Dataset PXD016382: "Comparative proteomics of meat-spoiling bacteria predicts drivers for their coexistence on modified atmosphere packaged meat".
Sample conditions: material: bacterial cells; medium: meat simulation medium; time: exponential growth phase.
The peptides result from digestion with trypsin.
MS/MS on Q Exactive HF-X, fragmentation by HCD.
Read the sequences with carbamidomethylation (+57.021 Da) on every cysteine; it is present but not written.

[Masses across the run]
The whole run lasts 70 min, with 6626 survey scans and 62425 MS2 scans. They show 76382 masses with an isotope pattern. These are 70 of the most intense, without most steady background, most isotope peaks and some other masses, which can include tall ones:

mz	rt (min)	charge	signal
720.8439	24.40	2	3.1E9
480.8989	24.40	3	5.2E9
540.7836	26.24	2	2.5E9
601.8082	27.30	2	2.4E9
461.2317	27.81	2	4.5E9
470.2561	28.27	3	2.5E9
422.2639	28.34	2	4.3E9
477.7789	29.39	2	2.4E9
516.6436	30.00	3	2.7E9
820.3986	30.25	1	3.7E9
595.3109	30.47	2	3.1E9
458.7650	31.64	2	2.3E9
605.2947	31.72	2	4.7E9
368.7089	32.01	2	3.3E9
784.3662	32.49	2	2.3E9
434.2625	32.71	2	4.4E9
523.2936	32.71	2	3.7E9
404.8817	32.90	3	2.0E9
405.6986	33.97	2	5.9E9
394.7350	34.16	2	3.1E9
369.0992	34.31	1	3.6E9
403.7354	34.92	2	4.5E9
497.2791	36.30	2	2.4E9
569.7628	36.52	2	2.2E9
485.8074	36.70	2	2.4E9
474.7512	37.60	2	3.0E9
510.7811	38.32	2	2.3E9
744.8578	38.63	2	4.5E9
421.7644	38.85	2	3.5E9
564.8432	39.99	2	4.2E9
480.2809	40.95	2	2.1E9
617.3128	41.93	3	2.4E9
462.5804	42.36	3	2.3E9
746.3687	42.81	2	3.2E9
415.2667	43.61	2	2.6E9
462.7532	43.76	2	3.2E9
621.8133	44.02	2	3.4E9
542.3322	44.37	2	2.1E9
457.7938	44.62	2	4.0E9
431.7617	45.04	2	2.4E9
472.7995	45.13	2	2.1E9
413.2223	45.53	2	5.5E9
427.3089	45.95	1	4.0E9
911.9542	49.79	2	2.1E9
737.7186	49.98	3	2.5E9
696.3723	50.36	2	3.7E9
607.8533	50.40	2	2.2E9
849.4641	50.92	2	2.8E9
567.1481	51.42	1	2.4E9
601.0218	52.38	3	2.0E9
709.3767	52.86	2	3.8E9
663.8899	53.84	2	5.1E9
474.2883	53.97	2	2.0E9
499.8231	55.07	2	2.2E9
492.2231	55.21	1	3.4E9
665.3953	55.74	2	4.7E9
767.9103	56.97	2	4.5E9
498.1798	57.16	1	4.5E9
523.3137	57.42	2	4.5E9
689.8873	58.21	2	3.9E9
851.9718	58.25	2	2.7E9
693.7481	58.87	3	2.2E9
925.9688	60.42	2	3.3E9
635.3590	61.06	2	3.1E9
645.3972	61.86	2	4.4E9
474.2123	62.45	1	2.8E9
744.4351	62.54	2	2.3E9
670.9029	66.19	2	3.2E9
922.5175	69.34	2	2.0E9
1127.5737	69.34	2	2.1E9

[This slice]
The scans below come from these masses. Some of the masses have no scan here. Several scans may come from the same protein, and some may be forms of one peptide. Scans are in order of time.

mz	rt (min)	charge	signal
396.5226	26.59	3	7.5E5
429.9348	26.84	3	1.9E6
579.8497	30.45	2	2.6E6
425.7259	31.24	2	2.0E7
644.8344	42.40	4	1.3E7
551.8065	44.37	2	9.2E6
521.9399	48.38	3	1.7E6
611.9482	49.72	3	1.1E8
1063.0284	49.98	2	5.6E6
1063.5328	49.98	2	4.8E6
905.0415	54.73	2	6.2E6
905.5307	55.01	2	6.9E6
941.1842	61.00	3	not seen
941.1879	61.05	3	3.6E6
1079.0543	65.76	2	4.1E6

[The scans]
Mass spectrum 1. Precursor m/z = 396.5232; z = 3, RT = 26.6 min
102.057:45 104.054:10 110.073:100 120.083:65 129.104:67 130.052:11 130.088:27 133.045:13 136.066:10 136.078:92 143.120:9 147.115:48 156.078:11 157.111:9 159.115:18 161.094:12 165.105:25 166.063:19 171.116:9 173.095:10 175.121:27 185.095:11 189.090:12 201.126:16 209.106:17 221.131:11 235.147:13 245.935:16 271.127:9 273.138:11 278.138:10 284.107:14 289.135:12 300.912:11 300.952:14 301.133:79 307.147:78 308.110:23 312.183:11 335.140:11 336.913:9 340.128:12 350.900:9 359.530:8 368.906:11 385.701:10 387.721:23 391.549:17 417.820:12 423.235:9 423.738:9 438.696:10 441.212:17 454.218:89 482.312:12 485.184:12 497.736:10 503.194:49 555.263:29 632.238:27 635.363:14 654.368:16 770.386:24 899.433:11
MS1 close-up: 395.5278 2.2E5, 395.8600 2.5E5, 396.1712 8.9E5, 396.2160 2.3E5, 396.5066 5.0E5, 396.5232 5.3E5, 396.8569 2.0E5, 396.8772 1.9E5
Peptide: unknown

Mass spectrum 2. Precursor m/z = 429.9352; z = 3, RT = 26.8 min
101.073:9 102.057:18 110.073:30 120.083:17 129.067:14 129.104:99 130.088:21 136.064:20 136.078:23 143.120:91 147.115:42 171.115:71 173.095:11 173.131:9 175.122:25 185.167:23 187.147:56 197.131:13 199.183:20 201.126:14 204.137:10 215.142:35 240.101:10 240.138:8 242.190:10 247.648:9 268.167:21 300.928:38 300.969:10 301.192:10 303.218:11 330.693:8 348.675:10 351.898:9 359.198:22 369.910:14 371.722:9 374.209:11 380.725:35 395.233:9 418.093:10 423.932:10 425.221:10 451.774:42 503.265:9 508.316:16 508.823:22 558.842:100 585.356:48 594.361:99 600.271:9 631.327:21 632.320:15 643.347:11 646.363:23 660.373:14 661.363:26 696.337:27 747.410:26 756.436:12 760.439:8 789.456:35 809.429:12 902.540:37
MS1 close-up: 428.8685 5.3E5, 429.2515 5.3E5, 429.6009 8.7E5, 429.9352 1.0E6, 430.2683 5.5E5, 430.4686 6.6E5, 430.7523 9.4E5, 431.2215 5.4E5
Peptide: VATILKEEQKK as its M+1 isotope, probability 0.99
Source protein: Bifunctional metallophosphatase/5'-nucleotidase (RAK27_07115, A0AAW9K0N5)
Peaks accounted for:
m/z 101.07: imm(Q)
m/z 102.06: imm(E)
m/z 129.10: y_1-18
m/z 130.09: y_1-17
m/z 143.12: a_2
m/z 147.12: y_1
m/z 171.12: b_2
m/z 173.10: internal AT
m/z 187.15: internal TI-28
m/z 197.13: internal TI-18
m/z 215.14: internal TI
m/z 242.19: internal LK
m/z 395.23: y_6^2
m/z 451.77: y_7^2
m/z 508.32: y_8^2
m/z 508.82: y_8^2 M+1
m/z 558.84: y_9^2
m/z 585.36: y_10-18^2
m/z 594.36: y_10^2
m/z 643.35: y_5-18
m/z 661.36: y_5
m/z 789.46: y_6
m/z 902.54: y_7

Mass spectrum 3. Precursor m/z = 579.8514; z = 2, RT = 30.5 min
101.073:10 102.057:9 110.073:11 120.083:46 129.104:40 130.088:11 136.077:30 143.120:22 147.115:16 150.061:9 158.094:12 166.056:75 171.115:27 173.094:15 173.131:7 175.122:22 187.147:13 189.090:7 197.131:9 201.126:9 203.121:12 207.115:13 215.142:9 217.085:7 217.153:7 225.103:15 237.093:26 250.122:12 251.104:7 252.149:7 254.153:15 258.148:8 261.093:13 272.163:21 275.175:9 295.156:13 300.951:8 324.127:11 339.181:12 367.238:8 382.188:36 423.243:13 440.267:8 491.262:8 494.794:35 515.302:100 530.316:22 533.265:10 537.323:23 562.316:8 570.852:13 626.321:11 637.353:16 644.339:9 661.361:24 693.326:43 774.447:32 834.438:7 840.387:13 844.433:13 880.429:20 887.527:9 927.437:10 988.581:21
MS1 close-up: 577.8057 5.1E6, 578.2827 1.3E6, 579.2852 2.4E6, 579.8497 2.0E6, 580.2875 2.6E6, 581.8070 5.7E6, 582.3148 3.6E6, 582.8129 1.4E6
Peptide: VATILKEEQK, probability 0.90
Source protein: Bifunctional metallophosphatase/5'-nucleotidase (RAK27_07115, A0AAW9K0N5)
Peaks accounted for:
m/z 101.07: imm(Q)
m/z 102.06: imm(E)
m/z 129.10: y_1-18
m/z 130.09: y_1-17
m/z 143.12: a_2
m/z 147.12: y_1
m/z 171.12: b_2
m/z 254.15: b_3-18
m/z 258.15: y_2-17
m/z 272.16: b_3
m/z 275.18: y_2
m/z 367.24: b_4-18
m/z 494.79: y_8^2
m/z 530.32: y_9^2
m/z 533.27: y_4
m/z 644.34: y_5-17
m/z 661.36: y_5
m/z 774.45: y_6
m/z 887.53: y_7
m/z 988.58: y_8

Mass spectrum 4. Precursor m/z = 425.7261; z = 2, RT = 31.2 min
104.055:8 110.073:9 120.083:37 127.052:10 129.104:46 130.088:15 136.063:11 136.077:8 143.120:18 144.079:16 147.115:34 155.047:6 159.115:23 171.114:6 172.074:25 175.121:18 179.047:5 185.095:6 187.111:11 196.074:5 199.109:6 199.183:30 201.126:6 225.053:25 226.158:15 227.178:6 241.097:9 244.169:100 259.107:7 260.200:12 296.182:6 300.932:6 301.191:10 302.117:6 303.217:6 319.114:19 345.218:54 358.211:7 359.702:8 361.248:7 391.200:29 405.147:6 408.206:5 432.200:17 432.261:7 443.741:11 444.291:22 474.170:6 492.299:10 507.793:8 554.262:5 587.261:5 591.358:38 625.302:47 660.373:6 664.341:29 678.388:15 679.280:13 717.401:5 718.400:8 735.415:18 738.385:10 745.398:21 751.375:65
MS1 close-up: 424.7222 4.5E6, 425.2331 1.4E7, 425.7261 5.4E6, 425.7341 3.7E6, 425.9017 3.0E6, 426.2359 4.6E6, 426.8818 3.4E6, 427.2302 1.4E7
Peptide: VSGDMTIK, probability 0.98
Source protein: Bifunctional metallophosphatase/5'-nucleotidase (RAK27_07115, A0AAW9K0N5)
Peaks accounted for:
m/z 104.06: imm(M)
m/z 129.10: y_1-18
m/z 130.09: y_1-17
m/z 147.12: y_1
m/z 159.12: a_2
m/z 187.11: b_2
m/z 260.20: y_2
m/z 361.25: y_3
m/z 664.34: y_6
m/z 751.38: y_7

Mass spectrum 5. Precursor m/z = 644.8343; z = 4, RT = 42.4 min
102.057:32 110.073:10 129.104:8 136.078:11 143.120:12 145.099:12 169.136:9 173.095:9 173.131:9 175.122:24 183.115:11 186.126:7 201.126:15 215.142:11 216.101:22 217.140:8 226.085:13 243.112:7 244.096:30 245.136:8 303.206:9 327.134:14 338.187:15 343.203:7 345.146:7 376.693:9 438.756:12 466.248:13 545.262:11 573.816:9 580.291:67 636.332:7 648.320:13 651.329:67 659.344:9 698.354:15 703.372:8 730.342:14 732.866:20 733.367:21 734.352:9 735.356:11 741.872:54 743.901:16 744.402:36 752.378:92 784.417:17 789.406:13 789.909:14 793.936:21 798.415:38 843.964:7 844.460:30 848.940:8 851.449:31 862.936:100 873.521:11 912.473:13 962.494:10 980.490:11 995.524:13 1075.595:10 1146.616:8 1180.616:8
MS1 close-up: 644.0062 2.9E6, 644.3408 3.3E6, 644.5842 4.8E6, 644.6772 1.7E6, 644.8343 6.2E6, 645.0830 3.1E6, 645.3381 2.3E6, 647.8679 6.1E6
Peptide: LMYHGQPVRPTDSLEVTANQYR as its M+1 isotope, probability 0.99
Source protein: Bifunctional metallophosphatase/5'-nucleotidase (RAK27_07115, A0AAW9K0N5)
Peaks accounted for:
m/z 102.06: imm(E)
m/z 110.07: imm(H)
m/z 136.08: imm(Y)
m/z 145.10: internal TA-28
m/z 173.10: internal TA
m/z 173.13: internal SL-28
m/z 175.12: y_1
m/z 183.12: internal SL-18
m/z 201.13: internal SL
m/z 217.14: a_2
m/z 243.11: internal NQ
m/z 245.14: b_2
m/z 338.19: y_2
m/z 376.69: y_6^2
m/z 466.25: y_3
m/z 545.26: b_4
m/z 580.29: y_4
m/z 648.32: y_11^2
m/z 651.33: y_5
m/z 698.35: b_12^2
m/z 730.34: b_6
m/z 732.87: b_13-18^2
m/z 733.37: b_13-18^2 M+1
m/z 735.36: y_6-17
m/z 741.87: b_13^2
m/z 752.38: y_6
m/z 789.41: b_14-18^2
m/z 789.91: b_14-17^2
m/z 798.42: b_14^2
m/z 851.45: y_7
m/z 862.94: b_15^2
m/z 912.47: b_16^2
m/z 980.49: y_8
m/z 1180.62: y_10

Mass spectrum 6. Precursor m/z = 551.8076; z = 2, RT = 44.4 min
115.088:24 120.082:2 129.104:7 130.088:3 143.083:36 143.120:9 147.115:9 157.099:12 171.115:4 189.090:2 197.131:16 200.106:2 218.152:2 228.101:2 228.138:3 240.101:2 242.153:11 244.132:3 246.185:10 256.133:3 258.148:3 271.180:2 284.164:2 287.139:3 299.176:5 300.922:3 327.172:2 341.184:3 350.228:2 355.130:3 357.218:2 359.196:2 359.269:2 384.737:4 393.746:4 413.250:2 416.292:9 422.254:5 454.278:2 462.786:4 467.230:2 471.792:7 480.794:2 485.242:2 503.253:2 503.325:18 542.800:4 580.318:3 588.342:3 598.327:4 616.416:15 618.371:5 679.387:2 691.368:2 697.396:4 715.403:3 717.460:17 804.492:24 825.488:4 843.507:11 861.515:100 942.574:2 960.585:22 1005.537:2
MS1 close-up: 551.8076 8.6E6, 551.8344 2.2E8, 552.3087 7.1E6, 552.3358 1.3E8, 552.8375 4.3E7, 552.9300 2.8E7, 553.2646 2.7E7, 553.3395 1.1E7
Peptide: QQDLPFGVAK, probability 0.90
Source protein: Bifunctional metallophosphatase/5'-nucleotidase (RAK27_07115, A0AAW9K0N5)
Peaks accounted for:
m/z 120.08: imm(F)
m/z 130.09: y_1-17
m/z 147.12: y_1
m/z 218.15: y_2
m/z 240.10: b_2-17
m/z 355.13: b_3-17
m/z 357.22: y_4-17
m/z 467.23: b_4-18
m/z 485.24: b_4
m/z 542.80: parent-18^2
m/z 618.37: y_6

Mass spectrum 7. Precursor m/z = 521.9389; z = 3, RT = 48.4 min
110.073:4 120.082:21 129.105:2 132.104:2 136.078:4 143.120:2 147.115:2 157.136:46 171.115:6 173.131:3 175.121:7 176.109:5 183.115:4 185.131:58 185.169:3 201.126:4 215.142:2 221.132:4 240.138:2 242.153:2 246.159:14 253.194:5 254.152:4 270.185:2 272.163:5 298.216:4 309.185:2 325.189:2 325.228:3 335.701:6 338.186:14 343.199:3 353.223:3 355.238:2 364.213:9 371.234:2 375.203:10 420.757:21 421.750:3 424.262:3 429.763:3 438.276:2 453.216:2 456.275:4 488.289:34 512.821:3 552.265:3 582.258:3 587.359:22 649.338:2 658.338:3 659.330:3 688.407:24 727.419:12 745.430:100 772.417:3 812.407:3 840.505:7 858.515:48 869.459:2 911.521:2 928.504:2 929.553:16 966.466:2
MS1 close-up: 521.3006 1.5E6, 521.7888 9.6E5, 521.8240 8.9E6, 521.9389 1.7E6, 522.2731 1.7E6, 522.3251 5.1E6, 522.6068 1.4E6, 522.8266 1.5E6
Peptide: unknown

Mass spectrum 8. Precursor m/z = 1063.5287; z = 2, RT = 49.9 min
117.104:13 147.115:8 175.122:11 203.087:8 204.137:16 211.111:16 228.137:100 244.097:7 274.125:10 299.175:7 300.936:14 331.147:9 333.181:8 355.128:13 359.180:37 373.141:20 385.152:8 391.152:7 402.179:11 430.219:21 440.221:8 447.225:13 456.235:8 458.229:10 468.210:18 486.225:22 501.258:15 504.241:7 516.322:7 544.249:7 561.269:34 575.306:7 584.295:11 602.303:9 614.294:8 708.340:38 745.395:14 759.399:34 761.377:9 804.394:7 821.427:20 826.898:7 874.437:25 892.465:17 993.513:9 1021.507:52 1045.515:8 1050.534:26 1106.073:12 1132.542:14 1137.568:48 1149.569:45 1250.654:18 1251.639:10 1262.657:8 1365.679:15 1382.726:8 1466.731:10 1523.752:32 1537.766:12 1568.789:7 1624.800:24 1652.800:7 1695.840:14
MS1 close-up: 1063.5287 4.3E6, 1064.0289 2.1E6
Peptide: VQMAATGTDISGTALFNNEGK as its M+1 isotope, probability 0.99
Source protein: Bifunctional metallophosphatase/5'-nucleotidase (RAK27_07115, A0AAW9K0N5)
Peaks accounted for:
m/z 147.12: y_1
m/z 203.09: internal MA
m/z 204.14: y_2
m/z 211.11: b_2-17
m/z 228.14: b_2
m/z 244.10: internal NE
m/z 274.13: internal MAA
m/z 331.15: internal QMA
m/z 333.18: y_3
m/z 359.18: b_3
m/z 430.22: b_4
m/z 447.23: y_4
m/z 501.26: b_5
m/z 561.27: y_5
m/z 584.30: b_6-18
m/z 602.30: b_6
m/z 708.34: y_6
m/z 804.39: y_7-17
m/z 821.43: y_7
m/z 892.47: y_8
m/z 993.51: y_9
m/z 1050.53: y_10
m/z 1132.54: b_12
m/z 1137.57: y_11
m/z 1250.65: y_12
m/z 1365.68: y_13
m/z 1466.73: y_14
m/z 1523.75: y_15
m/z 1624.80: y_16
m/z 1695.84: y_17

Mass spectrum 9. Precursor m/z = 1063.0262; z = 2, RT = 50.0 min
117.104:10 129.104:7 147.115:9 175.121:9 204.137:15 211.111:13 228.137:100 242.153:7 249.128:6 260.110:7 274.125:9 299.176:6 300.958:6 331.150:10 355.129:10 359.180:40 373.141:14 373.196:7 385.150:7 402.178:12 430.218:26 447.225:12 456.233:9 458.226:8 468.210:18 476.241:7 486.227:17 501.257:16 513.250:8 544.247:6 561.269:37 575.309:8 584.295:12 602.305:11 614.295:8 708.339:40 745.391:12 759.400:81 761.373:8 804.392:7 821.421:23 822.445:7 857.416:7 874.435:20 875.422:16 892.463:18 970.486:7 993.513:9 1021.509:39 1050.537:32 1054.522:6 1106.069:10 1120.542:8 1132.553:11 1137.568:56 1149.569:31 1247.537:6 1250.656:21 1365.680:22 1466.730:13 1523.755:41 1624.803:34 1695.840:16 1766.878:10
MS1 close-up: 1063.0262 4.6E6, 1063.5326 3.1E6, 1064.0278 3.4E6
Peptide: VQMAATGTDISGTALFNNEGK, probability 0.99
Source protein: Bifunctional metallophosphatase/5'-nucleotidase (RAK27_07115, A0AAW9K0N5)
Peaks accounted for:
m/z 129.10: y_1-18
m/z 147.12: y_1
m/z 204.14: y_2
m/z 211.11: b_2-17
m/z 228.14: b_2
m/z 260.11: internal QM
m/z 274.13: internal MAA
m/z 331.15: internal QMA
m/z 359.18: b_3
m/z 430.22: b_4
m/z 447.23: y_4
m/z 501.26: b_5
m/z 544.25: y_5-17
m/z 561.27: y_5
m/z 584.30: b_6-18
m/z 602.31: b_6
m/z 708.34: y_6
m/z 804.39: y_7-17
m/z 821.42: y_7
m/z 892.46: y_8
m/z 970.49: b_10-18
m/z 993.51: y_9
m/z 1050.54: y_10
m/z 1054.52: parent-17^2
m/z 1120.54: y_11-17
m/z 1132.55: b_12
m/z 1137.57: y_11
m/z 1250.66: y_12
m/z 1365.68: y_13
m/z 1466.73: y_14
m/z 1523.76: y_15
m/z 1624.80: y_16
m/z 1695.84: y_17
m/z 1766.88: y_18

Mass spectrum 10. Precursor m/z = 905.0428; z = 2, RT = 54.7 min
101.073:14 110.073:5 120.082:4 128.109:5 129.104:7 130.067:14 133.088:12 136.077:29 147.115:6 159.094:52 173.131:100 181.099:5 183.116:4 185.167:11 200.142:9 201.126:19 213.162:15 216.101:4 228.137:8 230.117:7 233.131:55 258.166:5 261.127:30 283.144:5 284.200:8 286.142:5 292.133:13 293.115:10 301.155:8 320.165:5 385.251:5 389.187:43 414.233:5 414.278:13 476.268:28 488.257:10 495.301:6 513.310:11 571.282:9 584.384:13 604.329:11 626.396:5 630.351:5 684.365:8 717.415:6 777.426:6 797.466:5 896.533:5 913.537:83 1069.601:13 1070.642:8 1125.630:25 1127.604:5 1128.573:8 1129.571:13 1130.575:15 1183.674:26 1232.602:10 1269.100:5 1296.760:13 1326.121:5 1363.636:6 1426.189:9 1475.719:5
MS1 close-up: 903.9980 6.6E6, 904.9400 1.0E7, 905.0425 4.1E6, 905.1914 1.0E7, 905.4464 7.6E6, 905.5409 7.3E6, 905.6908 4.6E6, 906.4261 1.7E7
Peptide: VIATQINGVPVIQPGFR, probability 0.90
Source protein: Bifunctional metallophosphatase/5'-nucleotidase (RAK27_07115, A0AAW9K0N5)
Peaks accounted for:
m/z 101.07: imm(Q)
m/z 120.08: imm(F)
m/z 185.17: a_2
m/z 213.16: b_2
m/z 283.14: internal QPG
m/z 284.20: b_3
m/z 301.16: internal ATQ
m/z 385.25: b_4
m/z 476.27: y_4
m/z 495.30: b_5-18
m/z 513.31: b_5
m/z 604.33: y_5
m/z 626.40: b_6
m/z 717.42: y_6
m/z 797.47: b_8
m/z 896.53: b_9
m/z 913.54: y_8
m/z 1183.67: y_11
m/z 1296.76: y_12
Looks chimeric with: GDLGVEIPTEDVPIVQK [z=2] - y_1 147.12, b_3 286.14, b_6 571.28, y_5 584.38, b_7 684.37, y_10 1125.63

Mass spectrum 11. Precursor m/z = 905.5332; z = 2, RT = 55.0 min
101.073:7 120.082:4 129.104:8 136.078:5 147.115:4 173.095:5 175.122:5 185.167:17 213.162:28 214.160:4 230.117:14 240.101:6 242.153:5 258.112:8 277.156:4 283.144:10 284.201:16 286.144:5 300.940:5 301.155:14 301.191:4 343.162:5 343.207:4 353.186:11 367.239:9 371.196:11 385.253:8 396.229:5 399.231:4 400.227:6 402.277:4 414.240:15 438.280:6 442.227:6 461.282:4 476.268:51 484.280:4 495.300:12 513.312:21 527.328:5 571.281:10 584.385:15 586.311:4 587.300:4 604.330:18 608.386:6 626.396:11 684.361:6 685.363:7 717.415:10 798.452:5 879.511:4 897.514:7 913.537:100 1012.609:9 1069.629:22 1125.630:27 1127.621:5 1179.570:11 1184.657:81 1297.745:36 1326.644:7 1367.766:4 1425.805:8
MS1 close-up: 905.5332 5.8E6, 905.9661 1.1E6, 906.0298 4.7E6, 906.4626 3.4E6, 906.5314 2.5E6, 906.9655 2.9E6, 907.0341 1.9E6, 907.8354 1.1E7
Against scan 10, this peptide measures about 0.98 Da heavier. Shared peaks include that scan's b_3, b_4, b_5, b_6, y_4, y_5, y_6 and y_8. Moved by the same mass: that scan's b_8 to 798.45, b_9 to 897.51, y_11 to 1184.66, y_12 to 1297.75.
Peptide: VIATQIN(deam)GVPVIQPGFR, probability 0.99
Source protein: Bifunctional metallophosphatase/5'-nucleotidase (RAK27_07115, A0AAW9K0N5)
Peaks accounted for:
m/z 101.07: imm(Q)
m/z 120.08: imm(F)
m/z 173.10: internal AT
m/z 175.12: y_1
m/z 185.17: a_2
m/z 213.16: b_2
m/z 214.16: internal QI-28
m/z 230.12: internal TQ
m/z 242.15: internal QI
m/z 283.14: internal QPG
m/z 284.20: b_3
m/z 286.14: internal IN(deam)G
m/z 301.16: internal ATQ
m/z 367.24: b_4-18
m/z 385.25: b_4
m/z 396.23: internal IQPG
m/z 414.24: internal IATQ
m/z 438.28: internal PVIQ
m/z 476.27: y_4
m/z 495.30: b_5-18
m/z 513.31: b_5
m/z 587.30: y_5-17
m/z 604.33: y_5
m/z 608.39: b_6-18
m/z 626.40: b_6
m/z 717.42: y_6
m/z 798.45: b_8
m/z 879.51: b_9-18
m/z 897.51: b_9
m/z 913.54: y_8
m/z 1012.61: y_9
m/z 1069.63: y_10
m/z 1184.66: y_11
m/z 1297.75: y_12
m/z 1425.81: y_13

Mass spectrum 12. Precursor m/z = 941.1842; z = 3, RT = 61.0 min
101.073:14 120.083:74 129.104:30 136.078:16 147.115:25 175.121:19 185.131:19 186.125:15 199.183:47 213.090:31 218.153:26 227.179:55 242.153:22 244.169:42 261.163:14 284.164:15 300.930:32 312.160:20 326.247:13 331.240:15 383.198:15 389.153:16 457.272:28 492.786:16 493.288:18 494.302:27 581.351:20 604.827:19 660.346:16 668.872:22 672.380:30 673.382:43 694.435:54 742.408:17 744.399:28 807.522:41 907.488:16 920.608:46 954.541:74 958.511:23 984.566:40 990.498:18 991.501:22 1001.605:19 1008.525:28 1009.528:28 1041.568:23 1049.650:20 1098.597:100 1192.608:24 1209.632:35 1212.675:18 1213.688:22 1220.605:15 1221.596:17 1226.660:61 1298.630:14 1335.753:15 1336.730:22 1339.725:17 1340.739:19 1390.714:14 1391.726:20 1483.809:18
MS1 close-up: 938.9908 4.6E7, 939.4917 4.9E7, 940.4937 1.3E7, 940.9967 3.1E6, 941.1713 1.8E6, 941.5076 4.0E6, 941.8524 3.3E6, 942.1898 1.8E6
Peptide: KAQGPVILIENGDFIQGSPLSYYIAK, probability 0.90
Source protein: Bifunctional metallophosphatase/5'-nucleotidase (RAK27_07115, A0AAW9K0N5)
Peaks accounted for:
m/z 101.07: imm(Q)
m/z 120.08: imm(F)
m/z 129.10: y_1-18
m/z 136.08: imm(Y)
m/z 147.12: y_1
m/z 185.13: internal IA
m/z 199.18: internal IL-28
m/z 218.15: y_2
m/z 227.18: internal IL
m/z 242.15: internal IQ
m/z 261.16: internal FI
m/z 326.25: internal VIL
m/z 331.24: y_3
m/z 494.30: y_4
m/z 581.35: b_6
m/z 604.83: y_11-18^2
m/z 694.44: b_7
m/z 744.40: y_6
m/z 807.52: b_8
m/z 920.61: b_9
m/z 954.54: y_8
m/z 1041.57: y_9
m/z 1049.65: b_10
m/z 1098.60: y_10
m/z 1209.63: y_11-17
m/z 1226.66: y_11
m/z 1335.75: b_13
m/z 1339.73: y_12
m/z 1340.74: y_12 M+1

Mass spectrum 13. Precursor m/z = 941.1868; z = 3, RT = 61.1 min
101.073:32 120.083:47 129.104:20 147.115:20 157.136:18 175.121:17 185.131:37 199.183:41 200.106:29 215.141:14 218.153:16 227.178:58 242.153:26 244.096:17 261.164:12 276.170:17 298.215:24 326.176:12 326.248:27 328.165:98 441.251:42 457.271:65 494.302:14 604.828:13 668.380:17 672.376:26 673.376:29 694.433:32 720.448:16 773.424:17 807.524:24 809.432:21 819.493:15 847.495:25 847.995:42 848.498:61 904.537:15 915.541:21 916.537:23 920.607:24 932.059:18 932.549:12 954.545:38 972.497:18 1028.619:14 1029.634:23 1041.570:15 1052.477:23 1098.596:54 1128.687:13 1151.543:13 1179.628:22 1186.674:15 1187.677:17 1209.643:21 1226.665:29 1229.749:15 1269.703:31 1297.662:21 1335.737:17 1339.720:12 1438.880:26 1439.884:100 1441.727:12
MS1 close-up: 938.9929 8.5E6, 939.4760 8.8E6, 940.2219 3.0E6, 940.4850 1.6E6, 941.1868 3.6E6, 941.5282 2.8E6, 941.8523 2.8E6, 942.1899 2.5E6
The same precursor as scan 12 and at about the same time. Recurring here: that scan's y_1, y_2, y_4, y_8, y_9, y_10, y_11 and y_12.
Peptide: KAQGPVILIENGDFIQGSPLSYYIAK, probability 0.90
Source protein: Bifunctional metallophosphatase/5'-nucleotidase (RAK27_07115, A0AAW9K0N5)
Peaks accounted for:
m/z 101.07: imm(Q)
m/z 120.08: imm(F)
m/z 129.10: y_1-18
m/z 147.12: y_1
m/z 218.15: y_2
m/z 326.25: internal VIL
m/z 494.30: y_4
m/z 604.83: y_11-18^2
m/z 668.38: b_13^2
m/z 694.43: b_7
m/z 807.52: b_8
m/z 920.61: b_9
m/z 954.55: y_8
m/z 1041.57: y_9
m/z 1098.60: y_10
m/z 1209.64: y_11-17
m/z 1226.67: y_11
m/z 1335.74: b_13
m/z 1339.72: y_12
Looks chimeric with: AQQLPLTVLGNASNLIVK [z=2] - b_2 200.11, b_3 328.17, b_4 441.25, y_9 915.54, y_10 1028.62, y_14 1438.88

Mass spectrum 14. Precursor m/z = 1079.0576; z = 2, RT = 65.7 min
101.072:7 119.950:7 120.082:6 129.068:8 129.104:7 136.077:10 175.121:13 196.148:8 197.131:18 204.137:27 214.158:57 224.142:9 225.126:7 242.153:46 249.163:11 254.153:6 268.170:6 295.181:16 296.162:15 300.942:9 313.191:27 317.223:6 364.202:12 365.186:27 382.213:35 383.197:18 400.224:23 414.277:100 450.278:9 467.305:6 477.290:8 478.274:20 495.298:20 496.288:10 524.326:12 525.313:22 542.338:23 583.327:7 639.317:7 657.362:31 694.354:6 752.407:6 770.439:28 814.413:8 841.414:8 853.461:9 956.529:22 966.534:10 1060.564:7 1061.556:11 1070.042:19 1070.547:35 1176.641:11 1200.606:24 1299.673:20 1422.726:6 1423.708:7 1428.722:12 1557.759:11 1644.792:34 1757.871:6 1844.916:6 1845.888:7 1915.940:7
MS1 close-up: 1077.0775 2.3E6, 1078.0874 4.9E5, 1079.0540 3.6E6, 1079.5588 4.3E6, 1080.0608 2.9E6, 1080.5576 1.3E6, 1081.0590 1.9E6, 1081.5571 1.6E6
Peptide: QIASISEEVEDWLDQPLGK, probability 0.99
Source protein: Bifunctional metallophosphatase/5'-nucleotidase (RAK27_07115, A0AAW9K0N5)
Peaks accounted for:
m/z 101.07: a_1
m/z 129.10: y_1-18
m/z 204.14: y_2
m/z 214.16: a_2
m/z 224.14: b_2-18
m/z 225.13: b_2-17
m/z 242.15: b_2
m/z 268.17: internal PLG
m/z 295.18: b_3-18
m/z 296.16: b_3-17
m/z 313.19: b_3
m/z 317.22: y_3
m/z 382.21: b_4-18
m/z 383.20: b_4-17
m/z 400.22: b_4
m/z 414.28: y_4
m/z 495.30: b_5-18
m/z 496.29: b_5-17
m/z 525.31: y_5-17
m/z 542.34: y_5
m/z 657.36: y_6
m/z 841.41: b_8-17
m/z 956.53: y_8
m/z 1070.04: parent-18^2
m/z 1070.55: parent-17^2
m/z 1200.61: y_10
m/z 1299.67: y_11
m/z 1428.72: y_12
m/z 1557.76: y_13
m/z 1644.79: y_14
m/z 1757.87: y_15
m/z 1844.92: y_16
m/z 1915.94: y_17

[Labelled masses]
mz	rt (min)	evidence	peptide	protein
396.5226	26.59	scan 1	unknown	-
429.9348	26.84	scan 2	VATILKEEQKK as its M+1 isotope	Bifunctional metallophosphatase/5'-nucleotidase (A0AAW9K0N5)
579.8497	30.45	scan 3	VATILKEEQK	Bifunctional metallophosphatase/5'-nucleotidase (A0AAW9K0N5)
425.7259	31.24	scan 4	VSGDMTIK	Bifunctional metallophosphatase/5'-nucleotidase (A0AAW9K0N5)
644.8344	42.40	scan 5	LMYHGQPVRPTDSLEVTANQYR as its M+1 isotope	Bifunctional metallophosphatase/5'-nucleotidase (A0AAW9K0N5)
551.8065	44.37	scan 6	QQDLPFGVAK	Bifunctional metallophosphatase/5'-nucleotidase (A0AAW9K0N5)
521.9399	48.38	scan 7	unknown	-
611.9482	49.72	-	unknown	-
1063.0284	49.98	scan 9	VQMAATGTDISGTALFNNEGK	Bifunctional metallophosphatase/5'-nucleotidase (A0AAW9K0N5)
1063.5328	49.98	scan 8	VQMAATGTDISGTALFNNEGK as its M+1 isotope	Bifunctional metallophosphatase/5'-nucleotidase (A0AAW9K0N5)
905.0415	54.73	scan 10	VIATQINGVPVIQPGFR	Bifunctional metallophosphatase/5'-nucleotidase (A0AAW9K0N5)
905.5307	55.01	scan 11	VIATQIN(deam)GVPVIQPGFR	Bifunctional metallophosphatase/5'-nucleotidase (A0AAW9K0N5)
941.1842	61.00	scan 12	KAQGPVILIENGDFIQGSPLSYYIAK	Bifunctional metallophosphatase/5'-nucleotidase (A0AAW9K0N5)
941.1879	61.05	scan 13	KAQGPVILIENGDFIQGSPLSYYIAK	Bifunctional metallophosphatase/5'-nucleotidase (A0AAW9K0N5)
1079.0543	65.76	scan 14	QIASISEEVEDWLDQPLGK	Bifunctional metallophosphatase/5'-nucleotidase (A0AAW9K0N5)

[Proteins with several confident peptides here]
- Scans 2, 3, 4, 5, 6, 8, 9, 10, 11, 12, 13 and 14: 9 peptides of Bifunctional metallophosphatase/5'-nucleotidase (RAK27_07115, A0AAW9K0N5). These scans cover residues 24-69, 237-253, 295-321, 340-360 and 449-470 of its 520 residues.